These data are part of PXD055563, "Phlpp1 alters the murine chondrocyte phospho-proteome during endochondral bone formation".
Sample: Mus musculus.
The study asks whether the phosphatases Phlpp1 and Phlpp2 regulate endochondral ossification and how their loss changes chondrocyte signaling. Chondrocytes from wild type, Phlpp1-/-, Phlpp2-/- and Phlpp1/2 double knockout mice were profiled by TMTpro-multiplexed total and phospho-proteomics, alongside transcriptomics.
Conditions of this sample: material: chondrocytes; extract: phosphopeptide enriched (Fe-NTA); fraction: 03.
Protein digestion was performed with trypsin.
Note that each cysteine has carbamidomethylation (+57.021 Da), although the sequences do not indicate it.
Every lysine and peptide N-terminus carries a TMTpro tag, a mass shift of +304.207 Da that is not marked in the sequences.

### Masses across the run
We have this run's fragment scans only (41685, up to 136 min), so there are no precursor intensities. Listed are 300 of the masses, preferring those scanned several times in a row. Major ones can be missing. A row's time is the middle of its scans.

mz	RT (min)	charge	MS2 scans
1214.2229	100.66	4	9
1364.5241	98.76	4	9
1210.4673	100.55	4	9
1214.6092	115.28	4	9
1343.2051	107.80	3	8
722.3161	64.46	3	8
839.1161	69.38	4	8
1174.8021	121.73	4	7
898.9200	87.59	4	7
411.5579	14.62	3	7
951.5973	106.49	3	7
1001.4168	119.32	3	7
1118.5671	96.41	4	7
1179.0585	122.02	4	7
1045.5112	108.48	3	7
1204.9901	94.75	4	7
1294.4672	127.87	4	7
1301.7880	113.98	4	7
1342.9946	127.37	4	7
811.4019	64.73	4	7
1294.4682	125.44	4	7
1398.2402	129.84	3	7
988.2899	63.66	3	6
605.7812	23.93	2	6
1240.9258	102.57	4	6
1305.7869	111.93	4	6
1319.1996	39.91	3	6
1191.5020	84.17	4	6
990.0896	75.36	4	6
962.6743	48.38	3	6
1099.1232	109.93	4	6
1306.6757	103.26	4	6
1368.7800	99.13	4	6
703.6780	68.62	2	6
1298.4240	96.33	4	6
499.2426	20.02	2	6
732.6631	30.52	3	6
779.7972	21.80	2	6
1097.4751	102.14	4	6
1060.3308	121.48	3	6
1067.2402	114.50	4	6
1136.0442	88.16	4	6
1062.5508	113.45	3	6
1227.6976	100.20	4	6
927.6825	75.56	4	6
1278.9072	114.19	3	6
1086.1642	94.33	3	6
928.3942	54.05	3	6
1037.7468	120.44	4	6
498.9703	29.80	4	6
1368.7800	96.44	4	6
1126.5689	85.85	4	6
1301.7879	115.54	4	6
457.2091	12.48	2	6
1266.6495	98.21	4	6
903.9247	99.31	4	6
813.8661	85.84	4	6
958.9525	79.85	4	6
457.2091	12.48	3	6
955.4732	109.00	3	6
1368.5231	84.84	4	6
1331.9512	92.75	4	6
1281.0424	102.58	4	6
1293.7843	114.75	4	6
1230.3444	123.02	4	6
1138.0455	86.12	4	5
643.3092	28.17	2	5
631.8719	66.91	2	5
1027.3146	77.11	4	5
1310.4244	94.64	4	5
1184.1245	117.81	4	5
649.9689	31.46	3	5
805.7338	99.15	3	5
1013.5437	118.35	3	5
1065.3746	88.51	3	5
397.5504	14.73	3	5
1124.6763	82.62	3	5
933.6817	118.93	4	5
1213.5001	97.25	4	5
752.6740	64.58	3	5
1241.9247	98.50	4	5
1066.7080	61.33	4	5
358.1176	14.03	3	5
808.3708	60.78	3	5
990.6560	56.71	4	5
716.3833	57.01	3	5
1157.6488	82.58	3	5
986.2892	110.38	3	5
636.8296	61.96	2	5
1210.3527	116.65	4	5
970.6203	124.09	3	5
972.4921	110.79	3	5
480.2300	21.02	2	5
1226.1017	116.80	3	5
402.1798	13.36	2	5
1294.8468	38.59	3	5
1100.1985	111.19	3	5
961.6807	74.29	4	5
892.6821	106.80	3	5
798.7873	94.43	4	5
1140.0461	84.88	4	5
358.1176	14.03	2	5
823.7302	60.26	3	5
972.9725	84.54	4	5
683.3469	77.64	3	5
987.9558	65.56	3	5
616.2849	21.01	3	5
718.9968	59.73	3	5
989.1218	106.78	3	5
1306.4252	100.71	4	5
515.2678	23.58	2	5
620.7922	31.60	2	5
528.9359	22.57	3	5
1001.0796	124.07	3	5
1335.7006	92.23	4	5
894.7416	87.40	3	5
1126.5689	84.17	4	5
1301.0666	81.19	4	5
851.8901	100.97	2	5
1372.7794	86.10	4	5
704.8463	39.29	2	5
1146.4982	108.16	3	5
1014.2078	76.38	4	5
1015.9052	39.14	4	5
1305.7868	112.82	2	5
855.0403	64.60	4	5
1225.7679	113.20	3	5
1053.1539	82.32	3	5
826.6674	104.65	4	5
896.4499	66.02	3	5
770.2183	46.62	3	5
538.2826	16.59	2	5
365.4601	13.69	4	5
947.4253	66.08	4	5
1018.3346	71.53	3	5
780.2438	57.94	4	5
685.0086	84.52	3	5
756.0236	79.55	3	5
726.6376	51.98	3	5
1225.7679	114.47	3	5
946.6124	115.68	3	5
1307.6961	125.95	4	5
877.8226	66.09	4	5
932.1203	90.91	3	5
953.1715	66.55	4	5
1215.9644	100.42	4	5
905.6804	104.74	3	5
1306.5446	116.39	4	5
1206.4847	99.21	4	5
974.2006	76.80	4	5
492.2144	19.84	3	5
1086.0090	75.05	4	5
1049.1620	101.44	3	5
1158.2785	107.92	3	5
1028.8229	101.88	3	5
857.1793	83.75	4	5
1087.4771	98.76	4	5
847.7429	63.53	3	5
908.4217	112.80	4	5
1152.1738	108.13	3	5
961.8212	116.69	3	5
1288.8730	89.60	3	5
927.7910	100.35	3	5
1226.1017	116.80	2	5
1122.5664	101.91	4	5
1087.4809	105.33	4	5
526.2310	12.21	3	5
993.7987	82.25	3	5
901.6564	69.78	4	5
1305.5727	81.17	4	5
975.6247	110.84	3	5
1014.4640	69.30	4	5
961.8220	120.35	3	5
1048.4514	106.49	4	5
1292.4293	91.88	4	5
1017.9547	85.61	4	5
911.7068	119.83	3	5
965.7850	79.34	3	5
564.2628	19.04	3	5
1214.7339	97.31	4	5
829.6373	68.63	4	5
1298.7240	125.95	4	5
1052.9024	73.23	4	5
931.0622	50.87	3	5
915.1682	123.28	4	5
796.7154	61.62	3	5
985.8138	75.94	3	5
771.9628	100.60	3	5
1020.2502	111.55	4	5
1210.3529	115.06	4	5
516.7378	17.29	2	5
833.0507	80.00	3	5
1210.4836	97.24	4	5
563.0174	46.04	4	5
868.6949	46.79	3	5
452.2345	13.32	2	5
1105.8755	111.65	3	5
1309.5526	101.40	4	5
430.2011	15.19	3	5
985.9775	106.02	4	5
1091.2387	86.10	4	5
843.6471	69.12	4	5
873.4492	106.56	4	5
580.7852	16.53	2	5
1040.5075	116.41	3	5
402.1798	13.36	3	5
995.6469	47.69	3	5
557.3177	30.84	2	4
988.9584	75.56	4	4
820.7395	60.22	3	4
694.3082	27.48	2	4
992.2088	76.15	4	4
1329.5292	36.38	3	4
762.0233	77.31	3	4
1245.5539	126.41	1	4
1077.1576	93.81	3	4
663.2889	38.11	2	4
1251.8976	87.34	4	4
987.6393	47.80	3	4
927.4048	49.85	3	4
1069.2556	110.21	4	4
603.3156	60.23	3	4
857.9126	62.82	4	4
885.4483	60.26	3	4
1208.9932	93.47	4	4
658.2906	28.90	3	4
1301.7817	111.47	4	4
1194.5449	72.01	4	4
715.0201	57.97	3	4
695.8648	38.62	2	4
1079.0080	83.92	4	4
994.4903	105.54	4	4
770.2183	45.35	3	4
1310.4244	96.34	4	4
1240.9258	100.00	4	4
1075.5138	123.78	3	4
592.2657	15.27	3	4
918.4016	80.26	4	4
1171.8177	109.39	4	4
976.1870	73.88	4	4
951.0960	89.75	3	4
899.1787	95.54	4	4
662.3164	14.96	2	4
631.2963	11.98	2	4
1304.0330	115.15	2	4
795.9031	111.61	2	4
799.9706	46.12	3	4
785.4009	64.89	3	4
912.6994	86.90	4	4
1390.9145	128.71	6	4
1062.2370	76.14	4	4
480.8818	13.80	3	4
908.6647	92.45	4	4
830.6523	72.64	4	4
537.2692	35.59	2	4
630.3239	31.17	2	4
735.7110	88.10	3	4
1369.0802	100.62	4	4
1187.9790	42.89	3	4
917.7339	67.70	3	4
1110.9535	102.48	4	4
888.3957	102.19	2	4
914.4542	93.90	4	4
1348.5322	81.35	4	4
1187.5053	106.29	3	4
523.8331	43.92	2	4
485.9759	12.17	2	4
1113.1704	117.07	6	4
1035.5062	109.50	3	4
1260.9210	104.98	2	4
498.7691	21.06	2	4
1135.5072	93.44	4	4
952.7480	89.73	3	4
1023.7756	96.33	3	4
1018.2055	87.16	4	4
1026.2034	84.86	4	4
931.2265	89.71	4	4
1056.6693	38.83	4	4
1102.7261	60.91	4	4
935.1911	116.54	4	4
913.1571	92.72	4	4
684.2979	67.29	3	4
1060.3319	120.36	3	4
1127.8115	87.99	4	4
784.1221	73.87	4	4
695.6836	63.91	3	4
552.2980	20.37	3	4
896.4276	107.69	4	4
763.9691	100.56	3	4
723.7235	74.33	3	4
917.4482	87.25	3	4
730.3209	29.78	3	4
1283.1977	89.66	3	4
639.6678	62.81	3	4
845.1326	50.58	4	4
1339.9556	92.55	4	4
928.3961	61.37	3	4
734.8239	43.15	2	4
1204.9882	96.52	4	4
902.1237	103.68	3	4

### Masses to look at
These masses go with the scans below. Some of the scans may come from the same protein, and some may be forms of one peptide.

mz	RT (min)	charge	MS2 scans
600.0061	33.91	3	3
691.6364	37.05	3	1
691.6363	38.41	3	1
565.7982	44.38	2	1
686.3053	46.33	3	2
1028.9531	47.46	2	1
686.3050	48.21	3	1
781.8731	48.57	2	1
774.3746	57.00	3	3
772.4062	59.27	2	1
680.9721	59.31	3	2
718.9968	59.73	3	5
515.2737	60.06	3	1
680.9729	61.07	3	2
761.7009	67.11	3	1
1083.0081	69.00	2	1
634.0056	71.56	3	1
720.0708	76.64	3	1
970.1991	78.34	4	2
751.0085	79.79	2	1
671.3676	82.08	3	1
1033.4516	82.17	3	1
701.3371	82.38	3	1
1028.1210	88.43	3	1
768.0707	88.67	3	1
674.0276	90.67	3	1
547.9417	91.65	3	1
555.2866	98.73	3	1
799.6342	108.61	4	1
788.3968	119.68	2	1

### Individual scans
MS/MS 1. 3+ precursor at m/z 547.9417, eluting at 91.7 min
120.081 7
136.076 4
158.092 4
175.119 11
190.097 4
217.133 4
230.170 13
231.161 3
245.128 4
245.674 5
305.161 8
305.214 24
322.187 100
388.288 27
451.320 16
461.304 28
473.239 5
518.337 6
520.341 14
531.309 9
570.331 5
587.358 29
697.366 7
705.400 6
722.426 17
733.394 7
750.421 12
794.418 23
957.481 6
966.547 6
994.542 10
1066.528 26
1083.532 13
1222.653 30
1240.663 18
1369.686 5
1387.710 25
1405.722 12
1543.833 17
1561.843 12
Explained peaks:
| m/z | ion |
|---|---|
| 175.119 | y1 +R |
| 322.187 | y2 +F |
| 697.366 | y5 +FID |
| 794.418 | y6 +P |
| 957.481 | y7 +Y |
| 231.161 | b1++ +R |
| 518.337 | b2 +G |
| 158.092 | y1-NH3 |
| 305.161 | y2-NH3 |
| 1083.532 | y9-H3PO4 |
| 587.358 | b3-H3PO4 |
| 750.421 | b4-H3PO4 |
| 994.542 | b6-H3PO4 |
| 1222.653 | b8-H3PO4 |
| 217.133 | internal PF-CO |
| 245.128 | internal PF |
| 473.239 | internal PFID |
| 120.081 | immonium F |
| 136.076 | immonium Y |
| 305.214 | intact tag |
Assignment: RGS(ph)YPFIDFR (prob. 99%)
From: 3',5'-cyclic-AMP phosphodiesterase 7B (Pde7b, Q9QXQ1)

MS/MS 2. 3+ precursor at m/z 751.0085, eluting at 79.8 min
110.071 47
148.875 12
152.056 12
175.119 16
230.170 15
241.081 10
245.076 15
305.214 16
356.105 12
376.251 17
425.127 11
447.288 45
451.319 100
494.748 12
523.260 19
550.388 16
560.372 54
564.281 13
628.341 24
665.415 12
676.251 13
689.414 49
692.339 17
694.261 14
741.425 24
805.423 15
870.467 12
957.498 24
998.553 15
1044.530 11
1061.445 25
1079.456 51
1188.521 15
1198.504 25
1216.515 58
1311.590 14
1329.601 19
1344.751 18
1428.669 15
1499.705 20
Explained peaks:
| m/z | ion |
|---|---|
| 175.119 | y1 +R |
| 564.281 | y4 +EIM(ox) |
| 692.339 | y5 +Q |
| 805.423 | y6 +L |
| 376.251 | b1 +A |
| 447.288 | b2 +A |
| 560.372 | b3 +L |
| 689.414 | b4 +E |
| 628.341 | y5-CH4SO |
| 741.425 | y6-CH4SO |
| 870.467 | y7-CH4SO |
| 957.498 | y8-CH4SO |
| 1044.530 | y9-CH4SO |
| 305.214 | intact tag |
Assignment: AALEDS(ph)N(deam)GSSELQEIM(ox)R (prob. 90%)
From: Epidermal growth factor receptor kinase substrate 8 (Eps8, Q08509)

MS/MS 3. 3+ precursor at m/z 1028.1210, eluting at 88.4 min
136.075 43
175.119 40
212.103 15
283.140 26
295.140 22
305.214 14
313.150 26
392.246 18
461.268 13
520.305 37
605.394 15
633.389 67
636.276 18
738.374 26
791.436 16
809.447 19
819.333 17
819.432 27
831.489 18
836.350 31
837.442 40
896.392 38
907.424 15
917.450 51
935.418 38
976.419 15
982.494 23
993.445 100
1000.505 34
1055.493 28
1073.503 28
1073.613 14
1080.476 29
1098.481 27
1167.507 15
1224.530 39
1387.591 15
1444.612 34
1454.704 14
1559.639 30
Explained peaks:
| m/z | ion |
|---|---|
| 175.119 | y1 +R |
| 636.276 | y5 |
| 896.392 | y7 +PY |
| 993.445 | y8 +P |
| 1080.476 | y9 +S |
| 1167.507 | y10 +S |
| 1224.530 | y11 +G |
| 1387.591 | y12 +Y |
| 1444.612 | y13 +G |
| 1559.639 | y14 +N(deam) |
| 392.246 | b1 +S |
| 836.350 | b5 |
| 935.418 | b6 +V |
| 1098.481 | b7 +Y |
| 976.419 | y8-NH3 |
| 461.268 | b2-H3PO4 |
| 738.374 | b5-H3PO4 |
| 837.442 | b6-H3PO4 |
| 1000.505 | b7-H3PO4 |
| 907.424 | a6 |
| 295.140 | internal PSQ-H2O |
| 313.150 | internal PSQ |
| 136.075 | immonium Y |
| 305.214 | intact tag |
Assignment: SS(ph)GYGVYPSQLN(deam)GYGSSPPYSQMDR (prob. 90%)
From: Epidermal growth factor receptor kinase substrate 8 (Eps8, Q08509)

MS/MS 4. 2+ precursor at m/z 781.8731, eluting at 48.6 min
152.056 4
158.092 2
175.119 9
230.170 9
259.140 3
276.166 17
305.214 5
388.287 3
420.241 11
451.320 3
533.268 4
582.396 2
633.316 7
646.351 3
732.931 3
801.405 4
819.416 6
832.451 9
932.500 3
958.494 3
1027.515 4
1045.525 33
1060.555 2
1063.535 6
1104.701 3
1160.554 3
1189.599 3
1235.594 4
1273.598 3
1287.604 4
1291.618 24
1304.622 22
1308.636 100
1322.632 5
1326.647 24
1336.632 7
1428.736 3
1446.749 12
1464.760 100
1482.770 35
Explained peaks:
| m/z | ion |
|---|---|
| 175.119 | y1 +R |
| 276.166 | y2 +T |
| 533.268 | y4 +QE |
| 646.351 | y5 +L |
| 832.451 | y7 +VS |
| 420.241 | b1 +D |
| 158.092 | y1-NH3 |
| 259.140 | y2-NH3 |
| 958.494 | y9-H3PO4 |
| 1045.525 | y10-H3PO4 |
| 633.316 | b4-H3PO4 |
| 819.416 | b6-H3PO4 |
| 932.500 | b7-H3PO4 |
| 1060.555 | b8-H3PO4 |
| 1189.599 | b9-H3PO4 |
| 305.214 | intact tag |
Assignment: DSGS(ph)VSLQETR (prob. 75%); alternatively DS(ph)GSVSLQETR (prob. 20%)
From: STE20-like serine/threonine-protein kinase (Slk, O54988)

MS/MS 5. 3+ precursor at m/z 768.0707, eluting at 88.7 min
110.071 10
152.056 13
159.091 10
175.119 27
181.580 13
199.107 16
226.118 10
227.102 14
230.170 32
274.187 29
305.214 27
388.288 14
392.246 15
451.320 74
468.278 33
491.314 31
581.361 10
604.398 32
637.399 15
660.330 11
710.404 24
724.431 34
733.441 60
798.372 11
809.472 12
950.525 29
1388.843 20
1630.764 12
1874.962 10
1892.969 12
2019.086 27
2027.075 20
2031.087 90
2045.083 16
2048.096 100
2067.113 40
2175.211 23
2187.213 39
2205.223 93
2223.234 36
Explained peaks:
| m/z | ion |
|---|---|
| 175.119 | y1 +R |
| 274.187 | y2 +V |
| 660.330 | y5 +QEE |
| 468.278 | b1 +Y |
| 581.361 | b2 +I |
| 710.404 | b3 +E |
| 809.472 | b4 +V |
| 1388.843 | b6 +FK |
| 305.214 | intact tag |
Assignment: YIEVFKSS(ph)QEEVR (prob. 65%); alternatively YIEVFKS(ph)SQEEVR (prob. 25%)
From: Heterogeneous nuclear ribonucleoprotein F (Hnrnpf, Q9Z2X1)

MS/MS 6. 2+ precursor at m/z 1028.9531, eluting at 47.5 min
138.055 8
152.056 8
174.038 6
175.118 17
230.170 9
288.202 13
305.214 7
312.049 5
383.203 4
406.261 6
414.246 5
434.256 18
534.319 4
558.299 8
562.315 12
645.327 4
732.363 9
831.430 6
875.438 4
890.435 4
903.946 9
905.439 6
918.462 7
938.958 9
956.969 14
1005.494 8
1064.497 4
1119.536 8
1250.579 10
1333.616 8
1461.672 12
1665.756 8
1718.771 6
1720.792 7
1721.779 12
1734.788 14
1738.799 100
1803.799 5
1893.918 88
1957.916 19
Explained peaks:
| m/z | ion |
|---|---|
| 175.118 | y1 +R |
| 288.202 | y2 +L |
| 434.256 | b1 +E |
| 562.315 | b2 +Q |
| 414.246 | y4-H3PO4 |
| 558.299 | y6-H3PO4 |
| 645.327 | y7-H3PO4 |
| 732.363 | y8-H3PO4 |
| 831.430 | y9-H3PO4 |
| 918.462 | y10-H3PO4 |
| 1005.494 | y11-H3PO4 |
| 1119.536 | y12-H3PO4 |
| 1250.579 | y13-H3PO4 |
| 890.435 | b5-CH4SO |
| 1064.497 | b7-CH4SO |
| 406.261 | a1 |
| 534.319 | a2 |
| 305.214 | intact tag |
Assignment: EQM(ox)MNSSVSSGSGS(ph)LR (prob. 90%); alternatively EQM(ox)MNSSVSSGS(ph)GSLR (prob. 5%)
From: Isoform 2 of Disks large homolog 1 (Dlg1, Q811D0-2) (or a close relative)

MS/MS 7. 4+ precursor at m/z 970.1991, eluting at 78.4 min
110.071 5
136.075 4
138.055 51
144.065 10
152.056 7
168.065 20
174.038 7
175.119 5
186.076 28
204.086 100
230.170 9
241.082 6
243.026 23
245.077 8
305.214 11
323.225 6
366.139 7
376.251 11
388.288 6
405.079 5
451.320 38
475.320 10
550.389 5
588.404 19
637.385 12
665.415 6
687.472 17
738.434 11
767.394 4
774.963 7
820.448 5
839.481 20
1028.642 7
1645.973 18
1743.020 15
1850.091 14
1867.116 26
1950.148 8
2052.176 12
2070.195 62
Explained peaks:
| m/z | ion |
|---|---|
| 451.320 | y1 +K |
| 637.385 | y3 +GE |
| 738.434 | y4 +T |
| 839.481 | y5 +T |
| 376.251 | b1 +A |
| 475.320 | b2 +V |
| 588.404 | b3 +L |
| 687.472 | b4 +V |
| 1028.642 | b7 +NNI |
| 138.055 | HexNAc fragment |
| 144.065 | HexNAc fragment |
| 168.065 | HexNAc-2H2O |
| 186.076 | HexNAc-H2O |
| 204.086 | HexNAc |
| 366.139 | HexHexNAc |
| 1867.116 | Y0 |
| 2070.195 | Y1 |
| 305.214 | intact tag |
Assignment: AVLVNNITTGEK with an N-glycan of about 2011 Da, composition not settled (prob. 90%)
From: Golgi membrane protein 1 (Golm1, Q91XA2)

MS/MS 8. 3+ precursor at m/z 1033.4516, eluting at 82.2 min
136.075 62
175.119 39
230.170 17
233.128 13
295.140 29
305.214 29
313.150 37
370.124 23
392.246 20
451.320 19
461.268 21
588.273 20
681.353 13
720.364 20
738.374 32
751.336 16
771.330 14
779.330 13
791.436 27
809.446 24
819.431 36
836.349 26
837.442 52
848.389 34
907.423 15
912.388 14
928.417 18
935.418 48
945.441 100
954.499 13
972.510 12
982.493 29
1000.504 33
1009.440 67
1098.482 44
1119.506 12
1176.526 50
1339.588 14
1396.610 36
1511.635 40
Against scan 3, this peptide measures about 15.99 Da heavier. Recurring here: that scan's b1, b5, b6, b7 and y1. Shifted by that mass: that scan's y7 to 912.388, y8 to 1009.440.
Explained peaks:
| m/z | ion |
|---|---|
| 175.119 | y1 +R |
| 912.388 | y7 |
| 1009.440 | y8 +P |
| 392.246 | b1 +S |
| 779.330 | b4 +S(ph)GY |
| 836.349 | b5 +G |
| 935.418 | b6 +V |
| 1098.482 | b7 +Y |
| 848.389 | y7-CH4SO |
| 945.441 | y8-CH4SO |
| 1119.506 | y10-CH4SO |
| 1176.526 | y11-CH4SO |
| 1339.588 | y12-CH4SO |
| 1396.610 | y13-CH4SO |
| 1511.635 | y14-CH4SO |
| 461.268 | b2-H3PO4 |
| 681.353 | b4-H3PO4 |
| 738.374 | b5-H3PO4 |
| 837.442 | b6-H3PO4 |
| 1000.504 | b7-H3PO4 |
| 588.273 | a3 |
| 751.336 | a4 |
| 907.423 | a6 |
| 295.140 | internal PSQ-H2O |
| 313.150 | internal PSQ |
| 136.075 | immonium Y |
| 305.214 | intact tag |
Assignment: SS(ph)GYGVYPSQLN(deam)GYGSSPPYSQM(ox)DR (prob. 85%); alternatively SS(ph)GYGVYPSQ(deam)LNGYGSSPPYSQM(ox)DR (prob. 5%)
From: Epidermal growth factor receptor kinase substrate 8 (Eps8, Q08509)

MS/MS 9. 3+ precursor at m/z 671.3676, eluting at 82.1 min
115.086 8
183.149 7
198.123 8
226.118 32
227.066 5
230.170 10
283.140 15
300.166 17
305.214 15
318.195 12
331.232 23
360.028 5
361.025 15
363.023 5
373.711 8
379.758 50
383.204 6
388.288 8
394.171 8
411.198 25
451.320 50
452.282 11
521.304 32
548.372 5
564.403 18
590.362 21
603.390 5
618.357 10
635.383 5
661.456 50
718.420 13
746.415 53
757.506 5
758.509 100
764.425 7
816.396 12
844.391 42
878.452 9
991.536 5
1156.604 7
Explained peaks:
| m/z | ion |
|---|---|
| 451.320 | y1 +K |
| 564.403 | y2 +L |
| 661.456 | y3 +P |
| 331.232 | y3++ |
| 758.509 | y4 +P |
| 379.758 | y4++ |
| 452.282 | b1 +F |
| 844.391 | b4 +S(ph)PQ |
| 521.304 | b2-H3PO4 |
| 618.357 | b3-H3PO4 |
| 746.415 | b4-H3PO4 |
| 1156.604 | b8-H3PO4 |
| 816.396 | a4 |
| 198.123 | internal PQ-CO |
| 226.118 | internal PQ |
| 283.140 | internal PQG |
| 411.198 | internal QPQG |
| 305.214 | intact tag |
Assignment: FS(ph)PQPQGQPPLK (prob. 99%)
From: Zinc finger protein 516 (Znf516, Q7TSH3)

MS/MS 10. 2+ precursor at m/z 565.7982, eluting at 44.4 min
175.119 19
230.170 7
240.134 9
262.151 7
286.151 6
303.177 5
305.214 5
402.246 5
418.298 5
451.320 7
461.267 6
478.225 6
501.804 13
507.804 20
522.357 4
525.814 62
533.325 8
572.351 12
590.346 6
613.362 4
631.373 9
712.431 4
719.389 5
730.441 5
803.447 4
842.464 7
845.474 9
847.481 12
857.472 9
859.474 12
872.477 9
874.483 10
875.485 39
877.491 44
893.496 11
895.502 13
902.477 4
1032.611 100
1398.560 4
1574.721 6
Explained peaks:
| m/z | ion |
|---|---|
| 175.119 | y1 +R |
| 303.177 | y2 +Q |
| 402.246 | y3 +V |
| 572.351 | y5 +GL |
| 286.151 | y2-NH3 |
| 461.267 | b2-H3PO4 |
| 631.373 | b4-H3PO4 |
| 730.441 | b5-H3PO4 |
| 305.214 | intact tag |
Assignment: SS(ph)GLVQR (prob. 50%); alternatively S(ph)SGLVQR (prob. 35%)
From: Golgi phosphoprotein 3 (Golph3, Q9CRA5)

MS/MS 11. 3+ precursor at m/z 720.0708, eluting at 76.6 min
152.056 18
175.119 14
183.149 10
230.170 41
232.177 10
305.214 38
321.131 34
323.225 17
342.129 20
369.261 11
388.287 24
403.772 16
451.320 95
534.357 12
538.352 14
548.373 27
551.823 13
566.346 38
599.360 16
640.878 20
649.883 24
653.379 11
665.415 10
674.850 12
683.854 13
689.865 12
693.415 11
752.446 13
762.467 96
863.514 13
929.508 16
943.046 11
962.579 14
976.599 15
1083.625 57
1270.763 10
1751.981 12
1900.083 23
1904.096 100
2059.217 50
Explained peaks:
| m/z | ion |
|---|---|
| 451.320 | y1 +K |
| 566.346 | y2 +D |
| 665.415 | y3 +V |
| 762.467 | y4 +P |
| 863.514 | y5 +T |
| 976.599 | y6 +L |
| 369.261 | b1++ +K |
| 403.772 | b2-H3PO4++ |
| 599.360 | b5-H3PO4++ |
| 649.883 | b6-H3PO4++ |
| 689.865 | b6-H2O++ |
| 305.214 | intact tag |
Assignment: KS(ph)YDLTPVDK (prob. 99%)
From: Sec1 family domain-containing protein 1 (Scfd1, Q8BRF7)

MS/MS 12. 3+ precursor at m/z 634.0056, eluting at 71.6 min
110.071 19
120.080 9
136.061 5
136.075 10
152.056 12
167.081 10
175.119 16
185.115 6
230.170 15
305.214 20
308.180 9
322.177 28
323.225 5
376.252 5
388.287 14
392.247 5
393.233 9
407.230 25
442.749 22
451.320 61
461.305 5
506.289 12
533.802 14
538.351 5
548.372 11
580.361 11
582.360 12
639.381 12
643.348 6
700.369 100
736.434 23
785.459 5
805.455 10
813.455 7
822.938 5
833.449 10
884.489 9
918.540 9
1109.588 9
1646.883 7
Explained peaks:
| m/z | ion |
|---|---|
| 451.320 | y1 +K |
| 582.360 | y2 +M |
| 639.381 | y3 +G |
| 736.434 | y4 +P |
| 392.247 | b1 +S |
| 506.289 | b2 +N |
| 643.348 | b3 +H |
| 322.177 | b3++ |
| 700.369 | b4 +G |
| 813.455 | b5 +L |
| 407.230 | b5++ |
| 884.489 | b6 +A |
| 442.749 | b6++ |
| 805.455 | y5-H3PO4 |
| 918.540 | y6-H3PO4 |
| 533.802 | b8-H3PO4++ |
| 785.459 | a5 |
| 110.071 | immonium H |
| 305.214 | intact tag |
Assignment: SNHGLAIS(ph)PGMK (prob. 99%)
From: non-specific serine/threonine protein kinase (Mapkapk2, A0A4P3APB9)

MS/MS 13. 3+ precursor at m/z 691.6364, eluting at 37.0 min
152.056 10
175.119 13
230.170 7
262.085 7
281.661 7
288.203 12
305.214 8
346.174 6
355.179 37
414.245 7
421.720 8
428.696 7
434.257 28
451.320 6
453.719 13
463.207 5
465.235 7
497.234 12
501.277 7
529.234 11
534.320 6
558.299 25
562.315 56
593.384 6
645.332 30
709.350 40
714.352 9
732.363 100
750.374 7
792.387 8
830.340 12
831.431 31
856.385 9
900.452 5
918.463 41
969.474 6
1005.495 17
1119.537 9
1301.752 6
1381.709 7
Compared with scan 6, the neutral mass is about 16.00 Da heavier. Recurring here: that scan's b1, b2, y1 and y2.
Explained peaks:
| m/z | ion |
|---|---|
| 175.119 | y1 +R |
| 288.203 | y2 +L |
| 830.340 | y8 |
| 434.257 | b1 +E |
| 562.315 | b2 +Q |
| 709.350 | b3 +M(ox) |
| 856.385 | b4 +M(ox) |
| 414.245 | y4-H3PO4 |
| 501.277 | y5-H3PO4 |
| 558.299 | y6-H3PO4 |
| 645.332 | y7-H3PO4 |
| 732.363 | y8-H3PO4 |
| 831.431 | y9-H3PO4 |
| 918.463 | y10-H3PO4 |
| 1005.495 | y11-H3PO4 |
| 1119.537 | y12-H3PO4 |
| 792.387 | b4-CH4SO |
| 534.320 | a2 |
| 262.085 | internal M(ox)N |
| 305.214 | intact tag |
Assignment: EQM(ox)M(ox)NSSVSSGSGS(ph)LR (prob. 85%); alternatively EQM(ox)M(ox)NSSVSSGS(ph)GSLR (prob. 10%)
From: Isoform 2 of Disks large homolog 1 (Dlg1, Q811D0-2) (or a close relative)

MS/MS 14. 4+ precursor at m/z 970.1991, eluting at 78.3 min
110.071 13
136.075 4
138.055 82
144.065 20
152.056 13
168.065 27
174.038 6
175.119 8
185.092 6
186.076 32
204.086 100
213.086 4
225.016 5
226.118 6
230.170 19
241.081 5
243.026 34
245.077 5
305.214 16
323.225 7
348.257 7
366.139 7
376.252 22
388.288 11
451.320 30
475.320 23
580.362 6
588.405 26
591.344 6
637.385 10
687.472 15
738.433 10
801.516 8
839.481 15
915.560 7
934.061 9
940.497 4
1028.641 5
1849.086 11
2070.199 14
Explained peaks:
| m/z | ion |
|---|---|
| 451.320 | y1 +K |
| 580.362 | y2 +E |
| 637.385 | y3 +G |
| 738.433 | y4 +T |
| 839.481 | y5 +T |
| 376.252 | b1 +A |
| 475.320 | b2 +V |
| 588.405 | b3 +L |
| 687.472 | b4 +V |
| 801.516 | b5 +N |
| 915.560 | b6 +N |
| 1028.641 | b7 +I |
| 348.257 | a1 |
| 138.055 | HexNAc fragment |
| 144.065 | HexNAc fragment |
| 168.065 | HexNAc-2H2O |
| 186.076 | HexNAc-H2O |
| 204.086 | HexNAc |
| 366.139 | HexHexNAc |
| 934.061 | Y0++ |
| 2070.199 | Y1 |
| 305.214 | intact tag |
Assignment: AVLVNNITTGEK plus an N-glycan near 2011 Da; its composition is open (prob. 90%)
From: Golgi membrane protein 1 (Golm1, Q91XA2)

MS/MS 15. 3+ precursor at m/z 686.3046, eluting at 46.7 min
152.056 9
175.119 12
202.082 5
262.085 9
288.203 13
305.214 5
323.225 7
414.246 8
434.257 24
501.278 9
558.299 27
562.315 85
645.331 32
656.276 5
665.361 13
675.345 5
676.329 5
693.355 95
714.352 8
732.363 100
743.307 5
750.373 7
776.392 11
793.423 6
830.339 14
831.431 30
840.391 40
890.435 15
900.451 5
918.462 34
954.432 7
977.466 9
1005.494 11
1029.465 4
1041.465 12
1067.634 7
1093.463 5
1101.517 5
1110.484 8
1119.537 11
Same neutral mass as scan 6, in a different charge state. A modification may sit on another residue here, which would move the fragments between the two sites. Recurring here: scan 6's b1, b2, y1 and y2.
Explained peaks:
| m/z | ion |
|---|---|
| 175.119 | y1 +R |
| 288.203 | y2 +L |
| 656.276 | y6 |
| 743.307 | y7 +S |
| 830.339 | y8 +S |
| 434.257 | b1 +E |
| 562.315 | b2 +Q |
| 693.355 | b3 +M |
| 840.391 | b4 +M(ox) |
| 954.432 | b5 +N |
| 1041.465 | b6 +S |
| 414.246 | y4-H3PO4 |
| 501.278 | y5-H3PO4 |
| 558.299 | y6-H3PO4 |
| 645.331 | y7-H3PO4 |
| 732.363 | y8-H3PO4 |
| 831.431 | y9-H3PO4 |
| 918.462 | y10-H3PO4 |
| 1005.494 | y11-H3PO4 |
| 1119.537 | y12-H3PO4 |
| 675.345 | b3-H2O |
| 676.329 | b3-NH3 |
| 776.392 | b4-CH4SO |
| 890.435 | b5-CH4SO |
| 977.466 | b6-CH4SO |
| 1110.484 | b7-H2O |
| 665.361 | a3 |
| 202.082 | internal NS |
| 262.085 | internal M(ox)N |
| 305.214 | intact tag |
Assignment: EQMM(ox)NSSVSSGSGS(ph)LR (prob. 95%)
From: Isoform 2 of Disks large homolog 1 (Dlg1, Q811D0-2) (or a close relative)

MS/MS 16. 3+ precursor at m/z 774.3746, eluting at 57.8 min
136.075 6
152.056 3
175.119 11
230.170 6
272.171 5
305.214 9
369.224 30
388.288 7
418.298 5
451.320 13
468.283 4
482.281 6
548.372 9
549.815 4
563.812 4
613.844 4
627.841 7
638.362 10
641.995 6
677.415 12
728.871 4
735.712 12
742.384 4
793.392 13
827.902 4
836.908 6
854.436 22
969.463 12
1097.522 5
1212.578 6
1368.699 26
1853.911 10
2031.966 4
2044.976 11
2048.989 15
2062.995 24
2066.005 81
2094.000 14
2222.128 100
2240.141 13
Explained peaks:
| m/z | ion |
|---|---|
| 175.119 | y1 +R |
| 272.171 | y2 +P |
| 369.224 | y3 +P |
| 482.281 | b6++ |
| 563.812 | b7++ +Y |
| 627.841 | b8++ +Q |
| 728.871 | b10++ +DS |
| 793.392 | b11++ +E |
| 836.908 | b12++ +S |
| 638.362 | y6-H3PO4 |
| 854.436 | y8-H3PO4 |
| 969.463 | y9-H3PO4 |
| 1097.522 | y10-H3PO4 |
| 827.902 | b12-H2O++ |
| 136.075 | immonium Y |
| 305.214 | intact tag |
Assignment: RLSQSSYQDSESLS(ph)PPR (prob. 80%); alternatively RLSQSSYQDSES(ph)LSPPR (prob. 20%)
From: Lamina-associated polypeptide 2, isoforms alpha/zeta (Tmpo, Q61033)

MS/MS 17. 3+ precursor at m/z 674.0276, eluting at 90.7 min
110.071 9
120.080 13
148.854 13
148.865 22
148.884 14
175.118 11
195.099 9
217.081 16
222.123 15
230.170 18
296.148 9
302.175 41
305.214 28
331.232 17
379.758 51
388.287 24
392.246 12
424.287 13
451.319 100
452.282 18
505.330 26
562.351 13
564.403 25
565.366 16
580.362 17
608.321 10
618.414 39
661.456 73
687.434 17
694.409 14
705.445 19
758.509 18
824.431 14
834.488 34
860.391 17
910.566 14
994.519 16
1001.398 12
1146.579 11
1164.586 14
Explained peaks:
| m/z | ion |
|---|---|
| 451.319 | y1 +K |
| 564.403 | y2 +I |
| 661.456 | y3 +P |
| 331.232 | y3++ |
| 758.509 | y4 +P |
| 379.758 | y4++ |
| 392.246 | b1 +S |
| 505.330 | b2 +L |
| 618.414 | b3 +L |
| 705.445 | b4 +S |
| 834.488 | b5 +E |
| 994.519 | b6 +C |
| 687.434 | b4-H2O |
| 1164.586 | b8-H3PO4 |
| 217.081 | internal SE |
| 305.214 | intact tag |
Assignment: SLLSECST(ph)PPIK (prob. 55%); alternatively SLLSECS(ph)TPPIK (prob. 45%)
From: Serine/threonine-protein kinase haspin (Haspin, Q9Z0R0)

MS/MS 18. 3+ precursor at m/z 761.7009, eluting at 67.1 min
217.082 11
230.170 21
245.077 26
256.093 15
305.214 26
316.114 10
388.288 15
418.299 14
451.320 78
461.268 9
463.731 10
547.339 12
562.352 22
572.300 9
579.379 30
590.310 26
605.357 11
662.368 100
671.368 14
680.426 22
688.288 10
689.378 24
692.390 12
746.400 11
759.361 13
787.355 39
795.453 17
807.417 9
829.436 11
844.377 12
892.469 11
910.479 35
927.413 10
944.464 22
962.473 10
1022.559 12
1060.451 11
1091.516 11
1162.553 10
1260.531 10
Explained peaks:
| m/z | ion |
|---|---|
| 451.320 | y1 +K |
| 579.379 | y2 +Q |
| 680.426 | y3 +T |
| 795.453 | y4 +D |
| 910.479 | y5 +D |
| 688.288 | b3 +SS(ph)E |
| 787.355 | b4 +V |
| 844.377 | b5 +G |
| 1060.451 | b7 +TD |
| 1260.531 | b9 +EA |
| 562.352 | y2-NH3 |
| 892.469 | y5-H2O |
| 461.268 | b2-H3PO4 |
| 590.310 | b3-H3PO4 |
| 689.378 | b4-H3PO4 |
| 746.400 | b5-H3PO4 |
| 927.413 | b6-H2O |
| 962.473 | b7-H3PO4 |
| 1091.516 | b8-H3PO4 |
| 1162.553 | b9-H3PO4 |
| 759.361 | a4 |
| 217.082 | internal TD |
| 245.077 | internal DE |
| 316.114 | internal DEA |
| 305.214 | intact tag |
Assignment: SS(ph)EVGTDEALDDTQK (prob. 65%); alternatively S(ph)SEVGTDEALDDTQK (prob. 30%)
From: STE20-like serine/threonine-protein kinase (Slk, O54988)

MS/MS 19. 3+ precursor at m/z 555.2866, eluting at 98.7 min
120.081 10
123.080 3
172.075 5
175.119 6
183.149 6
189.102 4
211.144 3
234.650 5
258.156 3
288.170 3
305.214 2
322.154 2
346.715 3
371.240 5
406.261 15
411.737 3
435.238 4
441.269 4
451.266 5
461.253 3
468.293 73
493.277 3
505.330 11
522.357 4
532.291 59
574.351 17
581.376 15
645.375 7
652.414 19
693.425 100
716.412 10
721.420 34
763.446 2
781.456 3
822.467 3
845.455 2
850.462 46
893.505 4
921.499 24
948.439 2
Explained peaks:
| m/z | ion |
|---|---|
| 175.119 | y1 +R |
| 322.154 | y2 +M(ox) |
| 435.238 | y3 +I |
| 532.291 | y4 +P |
| 645.375 | y5 +L |
| 716.412 | y6 +A |
| 845.455 | y7 +E |
| 406.261 | b1 +T |
| 505.330 | b2 +V |
| 948.439 | b5 +S(ph)FE |
| 258.156 | y2-CH4SO |
| 371.240 | y3-CH4SO |
| 468.293 | y4-CH4SO |
| 581.376 | y5-CH4SO |
| 652.414 | y6-CH4SO |
| 781.456 | y7-CH4SO |
| 574.351 | b3-H3PO4 |
| 721.420 | b4-H3PO4 |
| 850.462 | b5-H3PO4 |
| 921.499 | b6-H3PO4 |
| 183.149 | internal LP-CO |
| 211.144 | internal LP |
| 120.081 | immonium F |
| 305.214 | intact tag |
Assignment: TVS(ph)FEALPIM(ox)R (prob. 99%)
From: Serine/threonine-protein phosphatase 6 regulatory ankyrin repeat subunit A (Ankrd28, Q505D1)

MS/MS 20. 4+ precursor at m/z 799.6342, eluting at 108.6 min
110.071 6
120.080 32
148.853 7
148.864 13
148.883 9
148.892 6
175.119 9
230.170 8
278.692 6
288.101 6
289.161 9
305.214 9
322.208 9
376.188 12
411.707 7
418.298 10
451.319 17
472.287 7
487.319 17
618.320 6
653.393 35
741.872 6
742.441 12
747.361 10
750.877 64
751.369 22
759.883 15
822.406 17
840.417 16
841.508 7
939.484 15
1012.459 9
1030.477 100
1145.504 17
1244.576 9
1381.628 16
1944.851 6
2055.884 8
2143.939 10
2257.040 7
Explained peaks:
| m/z | ion |
|---|---|
| 175.119 | y1 +R |
| 289.161 | y2 +N |
| 618.320 | y5 +TVE |
| 747.361 | y6 +E |
| 1030.477 | y9 +PGE |
| 1145.504 | y10 +D |
| 1244.576 | y11 +V |
| 1381.628 | y12 +H |
| 1944.851 | y17 |
| 2143.939 | y19 +AQ |
| 2257.040 | y20 +L |
| 418.298 | b1 +L |
| 840.417 | b5 |
| 939.484 | b6 +V |
| 1012.459 | y9-H2O |
| 2055.884 | y18-NH3 |
| 487.319 | b2-H3PO4 |
| 751.369 | b4-H2O |
| 742.441 | b5-H3PO4 |
| 822.406 | b5-H2O |
| 841.508 | b6-H3PO4 |
| 110.071 | immonium H |
| 120.080 | immonium F |
| 305.214 | intact tag |
Assignment: LS(ph)PSAVLAQDFSVDHVDPGEETVENR (prob. 99%)
From: Sperm-associated antigen 5 (Spag5, Q7TME2)

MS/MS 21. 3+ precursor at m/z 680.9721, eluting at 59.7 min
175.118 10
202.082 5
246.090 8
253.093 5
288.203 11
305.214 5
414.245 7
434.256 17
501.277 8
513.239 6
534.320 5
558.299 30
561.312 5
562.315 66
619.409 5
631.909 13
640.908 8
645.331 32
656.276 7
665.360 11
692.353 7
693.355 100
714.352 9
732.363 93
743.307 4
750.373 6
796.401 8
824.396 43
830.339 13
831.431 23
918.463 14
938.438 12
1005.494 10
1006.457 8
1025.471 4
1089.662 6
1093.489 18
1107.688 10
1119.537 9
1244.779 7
Relative to scan 6, this peptide measures about 16.00 Da lighter. Recurring here: scan 6's b1, b2, y1 and y2.
Explained peaks:
| m/z | ion |
|---|---|
| 175.118 | y1 +R |
| 288.203 | y2 +L |
| 656.276 | y6 |
| 743.307 | y7 +S |
| 830.339 | y8 +S |
| 434.256 | b1 +E |
| 562.315 | b2 +Q |
| 693.355 | b3 +M |
| 824.396 | b4 +M |
| 938.438 | b5 +N |
| 1025.471 | b6 +S |
| 414.245 | y4-H3PO4 |
| 501.277 | y5-H3PO4 |
| 558.299 | y6-H3PO4 |
| 645.331 | y7-H3PO4 |
| 732.363 | y8-H3PO4 |
| 831.431 | y9-H3PO4 |
| 918.463 | y10-H3PO4 |
| 1005.494 | y11-H3PO4 |
| 1119.537 | y12-H3PO4 |
| 534.320 | a2 |
| 665.360 | a3 |
| 796.401 | a4 |
| 202.082 | internal NS |
| 246.090 | internal MN |
| 305.214 | intact tag |
Assignment: EQMMNSSVSSGSGS(ph)LR (prob. 90%); alternatively EQMMNSSVSSGS(ph)GSLR (prob. 5%)
From: Isoform 2 of Disks large homolog 1 (Dlg1, Q811D0-2) (or a close relative)

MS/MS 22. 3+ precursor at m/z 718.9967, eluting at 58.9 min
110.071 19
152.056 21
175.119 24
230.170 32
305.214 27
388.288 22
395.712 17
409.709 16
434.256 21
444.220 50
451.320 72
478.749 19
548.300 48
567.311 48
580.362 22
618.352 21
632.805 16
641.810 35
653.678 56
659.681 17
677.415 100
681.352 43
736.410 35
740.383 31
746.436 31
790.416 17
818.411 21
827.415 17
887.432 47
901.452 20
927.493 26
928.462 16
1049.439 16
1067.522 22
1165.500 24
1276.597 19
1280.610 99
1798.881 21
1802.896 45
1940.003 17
Explained peaks:
| m/z | ion |
|---|---|
| 175.119 | y1 +R |
| 740.383 | y7 |
| 827.415 | y8 +S |
| 928.462 | y9 +T |
| 618.352 | b5 |
| 305.214 | intact tag |
Assignment: GGAAGS(ph)SPEQ(deam)TSPPGGAWR (prob. 50%); alternatively GGAAGSS(ph)PEQTSPPGGAWR at M+1 (prob. 15%); alternatively GGAAGS(ph)SPEQTSPPGGAWR at M+1 (prob. 5%)
From: non-specific serine/threonine protein kinase (Mapkapk2, A0A4P3APB9), if the peptide is right

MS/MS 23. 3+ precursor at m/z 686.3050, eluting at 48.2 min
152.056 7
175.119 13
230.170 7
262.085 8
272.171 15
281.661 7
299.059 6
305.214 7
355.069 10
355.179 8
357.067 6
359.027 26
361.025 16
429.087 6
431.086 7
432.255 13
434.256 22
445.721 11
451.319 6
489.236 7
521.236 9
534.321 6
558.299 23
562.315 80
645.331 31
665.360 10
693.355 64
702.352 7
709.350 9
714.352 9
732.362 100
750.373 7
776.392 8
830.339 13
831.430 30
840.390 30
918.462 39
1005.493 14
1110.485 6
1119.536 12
Same precursor as scan 15. A modification may sit on another residue here, which would move the fragments between the two sites. Recurring here: that scan's b1, b2, b3, b4, y1 and y8.
Explained peaks:
| m/z | ion |
|---|---|
| 175.119 | y1 +R |
| 432.255 | y4 +GSL |
| 830.339 | y8 |
| 434.256 | b1 +E |
| 562.315 | b2 +Q |
| 693.355 | b3 +M |
| 840.390 | b4 +M(ox) |
| 558.299 | y6-H3PO4 |
| 645.331 | y7-H3PO4 |
| 732.362 | y8-H3PO4 |
| 831.430 | y9-H3PO4 |
| 918.462 | y10-H3PO4 |
| 1005.493 | y11-H3PO4 |
| 1119.536 | y12-H3PO4 |
| 776.392 | b4-CH4SO |
| 1110.485 | b7-H2O |
| 534.321 | a2 |
| 665.360 | a3 |
| 262.085 | internal M(ox)N |
| 305.214 | intact tag |
Assignment: EQMM(ox)NSSVSSGS(ph)GSLR (prob. 90%)
From: Isoform 2 of Disks large homolog 1 (Dlg1, Q811D0-2) (or a close relative)

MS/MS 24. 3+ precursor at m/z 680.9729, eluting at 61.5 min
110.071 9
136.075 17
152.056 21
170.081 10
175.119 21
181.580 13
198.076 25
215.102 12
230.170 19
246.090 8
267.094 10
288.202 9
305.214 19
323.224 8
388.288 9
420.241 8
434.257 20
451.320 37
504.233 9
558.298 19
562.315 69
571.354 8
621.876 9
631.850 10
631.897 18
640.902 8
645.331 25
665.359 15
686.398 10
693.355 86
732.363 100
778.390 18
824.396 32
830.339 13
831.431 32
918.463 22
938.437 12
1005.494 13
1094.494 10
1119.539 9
Same precursor as scan 21, but 2 min later. Recurring here: scan 21's b1, b2, b3, b4, b5, y1, y2 and y8.
Explained peaks:
| m/z | ion |
|---|---|
| 175.119 | y1 +R |
| 288.202 | y2 +L |
| 830.339 | y8 |
| 434.257 | b1 +E |
| 562.315 | b2 +Q |
| 693.355 | b3 +M |
| 824.396 | b4 +M |
| 938.437 | b5 +N |
| 558.298 | y6-H3PO4 |
| 645.331 | y7-H3PO4 |
| 732.363 | y8-H3PO4 |
| 831.431 | y9-H3PO4 |
| 918.463 | y10-H3PO4 |
| 1005.494 | y11-H3PO4 |
| 1119.539 | y12-H3PO4 |
| 1094.494 | b7-H2O |
| 665.359 | a3 |
| 246.090 | internal MN |
| 305.214 | intact tag |
Assignment: EQMMNSSVSSGSGS(ph)LR (prob. 50%); alternatively EQMMNSSVSSGS(ph)GSLR (prob. 45%)
From: Isoform 2 of Disks large homolog 1 (Dlg1, Q811D0-2) (or a close relative)

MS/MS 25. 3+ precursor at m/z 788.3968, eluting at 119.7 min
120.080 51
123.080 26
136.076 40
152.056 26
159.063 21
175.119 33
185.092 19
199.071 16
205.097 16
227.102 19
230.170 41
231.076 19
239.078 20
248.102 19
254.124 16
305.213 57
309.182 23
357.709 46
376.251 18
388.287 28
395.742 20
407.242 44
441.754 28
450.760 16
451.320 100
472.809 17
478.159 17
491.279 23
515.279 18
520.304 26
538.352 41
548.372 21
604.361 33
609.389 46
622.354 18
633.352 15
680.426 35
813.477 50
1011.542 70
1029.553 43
Explained peaks: nothing assigned
Assignment: not identified

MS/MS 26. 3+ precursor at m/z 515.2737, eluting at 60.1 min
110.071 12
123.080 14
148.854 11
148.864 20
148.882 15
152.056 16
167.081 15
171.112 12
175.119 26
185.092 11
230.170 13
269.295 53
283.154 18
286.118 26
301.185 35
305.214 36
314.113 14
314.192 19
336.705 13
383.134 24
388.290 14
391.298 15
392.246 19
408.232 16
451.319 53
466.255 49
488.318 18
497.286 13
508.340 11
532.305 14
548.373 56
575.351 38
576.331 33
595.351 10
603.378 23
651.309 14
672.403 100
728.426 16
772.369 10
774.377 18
Explained peaks:
| m/z | ion |
|---|---|
| 175.119 | y1 +R |
| 488.318 | y4 +VIT |
| 575.351 | y5 +S |
| 672.403 | y6 +P |
| 336.705 | y6++ |
| 392.246 | b1 +S |
| 576.331 | b3-H3PO4 |
| 305.214 | intact tag |
Assignment: STT(ph)PTPSVITR (prob. 55%); alternatively ST(ph)TPTPSVITR (prob. 30%); alternatively STTPT(ph)PSVITR (prob. 15%)
From: Zinc finger protein 516 (Znf516, Q7TSH3)

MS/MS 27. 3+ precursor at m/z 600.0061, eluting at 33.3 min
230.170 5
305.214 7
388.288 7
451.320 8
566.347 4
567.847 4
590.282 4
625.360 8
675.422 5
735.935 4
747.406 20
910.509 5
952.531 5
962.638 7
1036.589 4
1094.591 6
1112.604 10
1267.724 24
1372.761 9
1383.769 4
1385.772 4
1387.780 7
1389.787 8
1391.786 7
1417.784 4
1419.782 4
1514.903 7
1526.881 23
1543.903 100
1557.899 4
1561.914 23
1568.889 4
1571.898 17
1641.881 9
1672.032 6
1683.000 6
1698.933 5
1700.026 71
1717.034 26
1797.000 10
Explained peaks:
| m/z | ion |
|---|---|
| 451.320 | y1 +K |
| 566.347 | y2 +D |
| 962.638 | b3-H3PO4 |
| 567.847 | b5-H3PO4++ |
| 625.360 | b6-H3PO4++ |
| 305.214 | intact tag |
Assignment: RKS(ph)GDDK (prob. 90%)
From: Cell division cycle and apoptosis regulator protein 1 (Ccar1, Q8CH18)

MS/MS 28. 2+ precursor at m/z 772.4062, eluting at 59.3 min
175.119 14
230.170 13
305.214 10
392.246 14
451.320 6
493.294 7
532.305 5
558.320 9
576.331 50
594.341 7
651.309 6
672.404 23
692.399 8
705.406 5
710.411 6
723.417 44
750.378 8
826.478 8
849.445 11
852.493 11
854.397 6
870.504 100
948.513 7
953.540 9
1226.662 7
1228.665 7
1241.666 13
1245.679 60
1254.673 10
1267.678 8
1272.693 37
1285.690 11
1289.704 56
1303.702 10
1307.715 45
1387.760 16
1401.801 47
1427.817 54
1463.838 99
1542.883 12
Explained peaks:
| m/z | ion |
|---|---|
| 175.119 | y1 +R |
| 672.404 | y6 |
| 870.504 | y8 +PT |
| 392.246 | b1 +S |
| 493.294 | b2 +T |
| 558.320 | y5-NH3 |
| 852.493 | y8-H2O |
| 953.540 | y9-H3PO4 |
| 576.331 | b3-H3PO4 |
| 854.397 | b5-H2O |
| 723.417 | parent-H3PO4++ |
| 305.214 | intact tag |
Assignment: STT(ph)PTPSVITR (prob. 95%)
From: Zinc finger protein 516 (Znf516, Q7TSH3)
Another precursor seems to contribute: GCEVVVSGK, 2+, precursor 771.94. Ions: y1 451.320, b3 651.309, b4 750.378, b5 849.445, b6 948.513

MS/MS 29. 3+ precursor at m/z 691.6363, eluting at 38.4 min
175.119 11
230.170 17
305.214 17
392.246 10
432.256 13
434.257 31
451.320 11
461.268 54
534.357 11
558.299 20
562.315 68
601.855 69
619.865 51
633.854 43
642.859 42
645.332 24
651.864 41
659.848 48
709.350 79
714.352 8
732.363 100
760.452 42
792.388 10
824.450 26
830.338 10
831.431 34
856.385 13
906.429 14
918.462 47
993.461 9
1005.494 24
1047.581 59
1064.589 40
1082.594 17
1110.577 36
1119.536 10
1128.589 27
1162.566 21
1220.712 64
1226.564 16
The same precursor as scan 13. A modification may sit on another residue here, which would move the fragments between the two sites. The peaks in common include scan 13's b1, b2, b3, b4, y1 and y8.
Explained peaks:
| m/z | ion |
|---|---|
| 175.119 | y1 +R |
| 432.256 | y4 +GSL |
| 830.338 | y8 |
| 434.257 | b1 +E |
| 562.315 | b2 +Q |
| 709.350 | b3 +M(ox) |
| 856.385 | b4 +M(ox) |
| 558.299 | y6-H3PO4 |
| 645.332 | y7-H3PO4 |
| 732.363 | y8-H3PO4 |
| 831.431 | y9-H3PO4 |
| 918.462 | y10-H3PO4 |
| 1005.494 | y11-H3PO4 |
| 1119.536 | y12-H3PO4 |
| 792.388 | b4-CH4SO |
| 906.429 | b5-CH4SO |
| 993.461 | b6-CH4SO |
| 305.214 | intact tag |
Assignment: EQM(ox)M(ox)NSSVSSGS(ph)GSLR (prob. 85%); alternatively EQM(ox)M(ox)NSSVSS(ph)GSGSLR (prob. 10%)
From: Isoform 2 of Disks large homolog 1 (Dlg1, Q811D0-2) (or a close relative)

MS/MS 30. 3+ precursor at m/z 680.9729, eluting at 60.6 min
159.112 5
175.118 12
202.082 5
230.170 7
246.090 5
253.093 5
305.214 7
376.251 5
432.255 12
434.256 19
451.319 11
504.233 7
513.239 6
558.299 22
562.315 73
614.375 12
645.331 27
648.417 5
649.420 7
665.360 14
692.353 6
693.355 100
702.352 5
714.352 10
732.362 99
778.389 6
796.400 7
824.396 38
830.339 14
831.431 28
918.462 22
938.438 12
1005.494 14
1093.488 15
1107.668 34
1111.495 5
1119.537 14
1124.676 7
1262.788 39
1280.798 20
The same precursor as scan 21. A modification may sit on another residue here, which would move the fragments between the two sites. The peaks in common include that scan's b1, b2, b3, b4, b5, y1 and y8.
Explained peaks:
| m/z | ion |
|---|---|
| 175.118 | y1 +R |
| 432.255 | y4 +GSL |
| 830.339 | y8 |
| 434.256 | b1 +E |
| 562.315 | b2 +Q |
| 693.355 | b3 +M |
| 824.396 | b4 +M |
| 938.438 | b5 +N |
| 558.299 | y6-H3PO4 |
| 645.331 | y7-H3PO4 |
| 732.362 | y8-H3PO4 |
| 831.431 | y9-H3PO4 |
| 918.462 | y10-H3PO4 |
| 1005.494 | y11-H3PO4 |
| 1119.537 | y12-H3PO4 |
| 665.360 | a3 |
| 796.400 | a4 |
| 202.082 | internal NS |
| 246.090 | internal MN |
| 305.214 | intact tag |
Assignment: EQMMNSSVSSGS(ph)GSLR (prob. 90%)
From: Isoform 2 of Disks large homolog 1 (Dlg1, Q811D0-2) (or a close relative)

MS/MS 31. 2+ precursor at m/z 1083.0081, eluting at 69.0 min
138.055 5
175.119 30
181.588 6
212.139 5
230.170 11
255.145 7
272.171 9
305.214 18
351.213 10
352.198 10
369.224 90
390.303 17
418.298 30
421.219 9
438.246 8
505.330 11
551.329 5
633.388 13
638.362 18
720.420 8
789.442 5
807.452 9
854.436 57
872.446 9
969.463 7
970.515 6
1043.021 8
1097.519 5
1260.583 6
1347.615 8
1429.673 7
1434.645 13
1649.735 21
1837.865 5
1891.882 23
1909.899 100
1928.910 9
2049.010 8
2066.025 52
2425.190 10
Explained peaks:
| m/z | ion |
|---|---|
| 175.119 | y1 +R |
| 272.171 | y2 +P |
| 369.224 | y3 +P |
| 418.298 | b1 +L |
| 505.330 | b2 +S |
| 633.388 | b3 +Q |
| 720.420 | b4 +S |
| 807.452 | b5 +S |
| 970.515 | b6 +Y |
| 1429.673 | b10 |
| 255.145 | y2-NH3 |
| 351.213 | y3-H2O |
| 352.198 | y3-NH3 |
| 438.246 | y4-H3PO4 |
| 551.329 | y5-H3PO4 |
| 638.362 | y6-H3PO4 |
| 854.436 | y8-H3PO4 |
| 969.463 | y9-H3PO4 |
| 1097.519 | y10-H3PO4 |
| 1260.583 | y11-H3PO4 |
| 1347.615 | y12-H3PO4 |
| 1434.645 | y13-H3PO4 |
| 1649.735 | y15-H3PO4 |
| 789.442 | b5-H2O |
| 390.303 | a1 |
| 305.214 | intact tag |
Assignment: LSQSSYQDSESLS(ph)PPR (prob. 99%)
From: Lamina-associated polypeptide 2, isoforms alpha/zeta (Tmpo, Q61033)

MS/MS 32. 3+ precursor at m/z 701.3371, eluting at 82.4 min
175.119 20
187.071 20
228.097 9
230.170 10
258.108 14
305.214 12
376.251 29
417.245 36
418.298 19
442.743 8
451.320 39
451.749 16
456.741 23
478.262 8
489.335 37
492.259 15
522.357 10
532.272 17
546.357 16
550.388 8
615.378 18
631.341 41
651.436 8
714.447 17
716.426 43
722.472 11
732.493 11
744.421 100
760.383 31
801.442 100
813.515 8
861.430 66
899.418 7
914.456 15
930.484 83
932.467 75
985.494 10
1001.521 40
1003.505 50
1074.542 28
Explained peaks:
| m/z | ion |
|---|---|
| 175.119 | y1 +R |
| 417.245 | y3 +LE |
| 532.272 | y4 +D |
| 631.341 | y5 +V |
| 760.383 | y6 +E |
| 861.430 | y7 +T |
| 932.467 | y8 +A |
| 1003.505 | y9 +A |
| 1074.542 | y10 +A |
| 376.251 | b1 +A |
| 489.335 | b2 +L |
| 546.357 | b3 +G |
| 899.418 | b6 +S(ph)EG |
| 914.456 | y8-H2O |
| 985.494 | y9-H2O |
| 615.378 | b4-H3PO4 |
| 744.421 | b5-H3PO4 |
| 801.442 | b6-H3PO4 |
| 930.484 | b7-H3PO4 |
| 1001.521 | b8-H3PO4 |
| 187.071 | internal EG |
| 258.108 | internal GEA |
| 305.214 | intact tag |
Assignment: ALGS(ph)EGEAAATEVDLER (prob. 99%)
From: STE20-like serine/threonine-protein kinase (Slk, O54988)

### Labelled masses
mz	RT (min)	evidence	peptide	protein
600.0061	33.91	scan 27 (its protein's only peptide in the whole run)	RKS(ph)GDDK	Ccar1 (rests on one peptide)
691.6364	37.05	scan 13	EQM(ox)M(ox)NSSVSSGSGS(ph)LR (site uncertain)	Dlg1 (or a close relative)
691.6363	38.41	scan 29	EQM(ox)M(ox)NSSVSSGS(ph)GSLR (site uncertain)	Dlg1 (or a close relative)
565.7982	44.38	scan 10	SS(ph)GLVQR (site uncertain)	Golph3
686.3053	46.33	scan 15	EQMM(ox)NSSVSSGSGS(ph)LR	Dlg1 (or a close relative)
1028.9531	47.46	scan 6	EQM(ox)MNSSVSSGSGS(ph)LR (site uncertain)	Dlg1 (or a close relative)
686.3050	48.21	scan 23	EQMM(ox)NSSVSSGS(ph)GSLR	Dlg1 (or a close relative)
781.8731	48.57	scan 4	DSGS(ph)VSLQETR (site uncertain)	Slk
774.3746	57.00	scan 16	RLSQSSYQDSESLS(ph)PPR (site uncertain)	Tmpo
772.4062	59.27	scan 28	STT(ph)PTPSVITR	Znf516
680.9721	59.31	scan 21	EQMMNSSVSSGSGS(ph)LR (site uncertain)	Dlg1 (or a close relative)
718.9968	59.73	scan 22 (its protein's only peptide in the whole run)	GGAAGS(ph)SPEQ(deam)TSPPGGAWR (only a guess)	Mapkapk2, if the peptide is right (rests on one peptide)
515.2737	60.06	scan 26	STT(ph)PTPSVITR (site uncertain)	Znf516
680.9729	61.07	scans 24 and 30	EQMMNSSVSSGS(ph)GSLR	Dlg1 (or a close relative)
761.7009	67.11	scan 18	SS(ph)EVGTDEALDDTQK (site uncertain)	Slk
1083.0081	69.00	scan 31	LSQSSYQDSESLS(ph)PPR	Tmpo
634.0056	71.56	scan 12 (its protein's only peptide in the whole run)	SNHGLAIS(ph)PGMK	Mapkapk2 (rests on one peptide)
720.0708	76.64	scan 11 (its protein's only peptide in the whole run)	KS(ph)YDLTPVDK	Scfd1 (rests on one peptide)
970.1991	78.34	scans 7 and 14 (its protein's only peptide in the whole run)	AVLVNNITTGEK with an N-glycan of about 2011 Da, composition not settled	Golm1 (rests on one peptide)
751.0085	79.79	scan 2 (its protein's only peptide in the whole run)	AALEDS(ph)N(deam)GSSELQEIM(ox)R	Eps8 (rests on one peptide)
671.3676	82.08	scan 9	FS(ph)PQPQGQPPLK	Znf516
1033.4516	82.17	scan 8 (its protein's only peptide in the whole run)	SS(ph)GYGVYPSQLN(deam)GYGSSPPYSQM(ox)DR	Eps8 (rests on one peptide)
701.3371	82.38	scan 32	ALGS(ph)EGEAAATEVDLER	Slk
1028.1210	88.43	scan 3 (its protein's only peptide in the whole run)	SS(ph)GYGVYPSQLN(deam)GYGSSPPYSQMDR	Eps8 (rests on one peptide)
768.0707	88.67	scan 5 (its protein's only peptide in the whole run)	YIEVFKSS(ph)QEEVR (site uncertain)	Hnrnpf (rests on one peptide)
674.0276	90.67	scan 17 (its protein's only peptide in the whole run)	SLLSECST(ph)PPIK (site uncertain)	Haspin (rests on one peptide)
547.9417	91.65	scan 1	RGS(ph)YPFIDFR	Pde7b
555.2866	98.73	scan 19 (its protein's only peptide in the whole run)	TVS(ph)FEALPIM(ox)R	Ankrd28 (rests on one peptide)
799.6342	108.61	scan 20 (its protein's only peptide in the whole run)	LS(ph)PSAVLAQDFSVDHVDPGEETVENR	Spag5 (rests on one peptide)
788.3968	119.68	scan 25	unknown	-

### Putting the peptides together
- Scans 2, 3 and 8: 2 peptides of Epidermal growth factor receptor kinase substrate 8 (Eps8, Q08509). These scans cover residues 9-33 and 781-797 of its 821 residues.
- Scans 4, 18 and 32: 3 peptides of STE20-like serine/threonine-protein kinase (Slk, O54988). These scans cover residues 542-556, 663-679 and 774-784 of its 1233 residues.
- Scans 9, 26 and 28: 2 peptides of Zinc finger protein 516 (Znf516, Q7TSH3). These scans cover residues 921-931 and 971-982 of its 1157 residues.
- Scans 16 and 31: 2 peptides of Lamina-associated polypeptide 2, isoforms alpha/zeta (Tmpo, Q61033). These scans cover residues 409-425 of its 693 residues.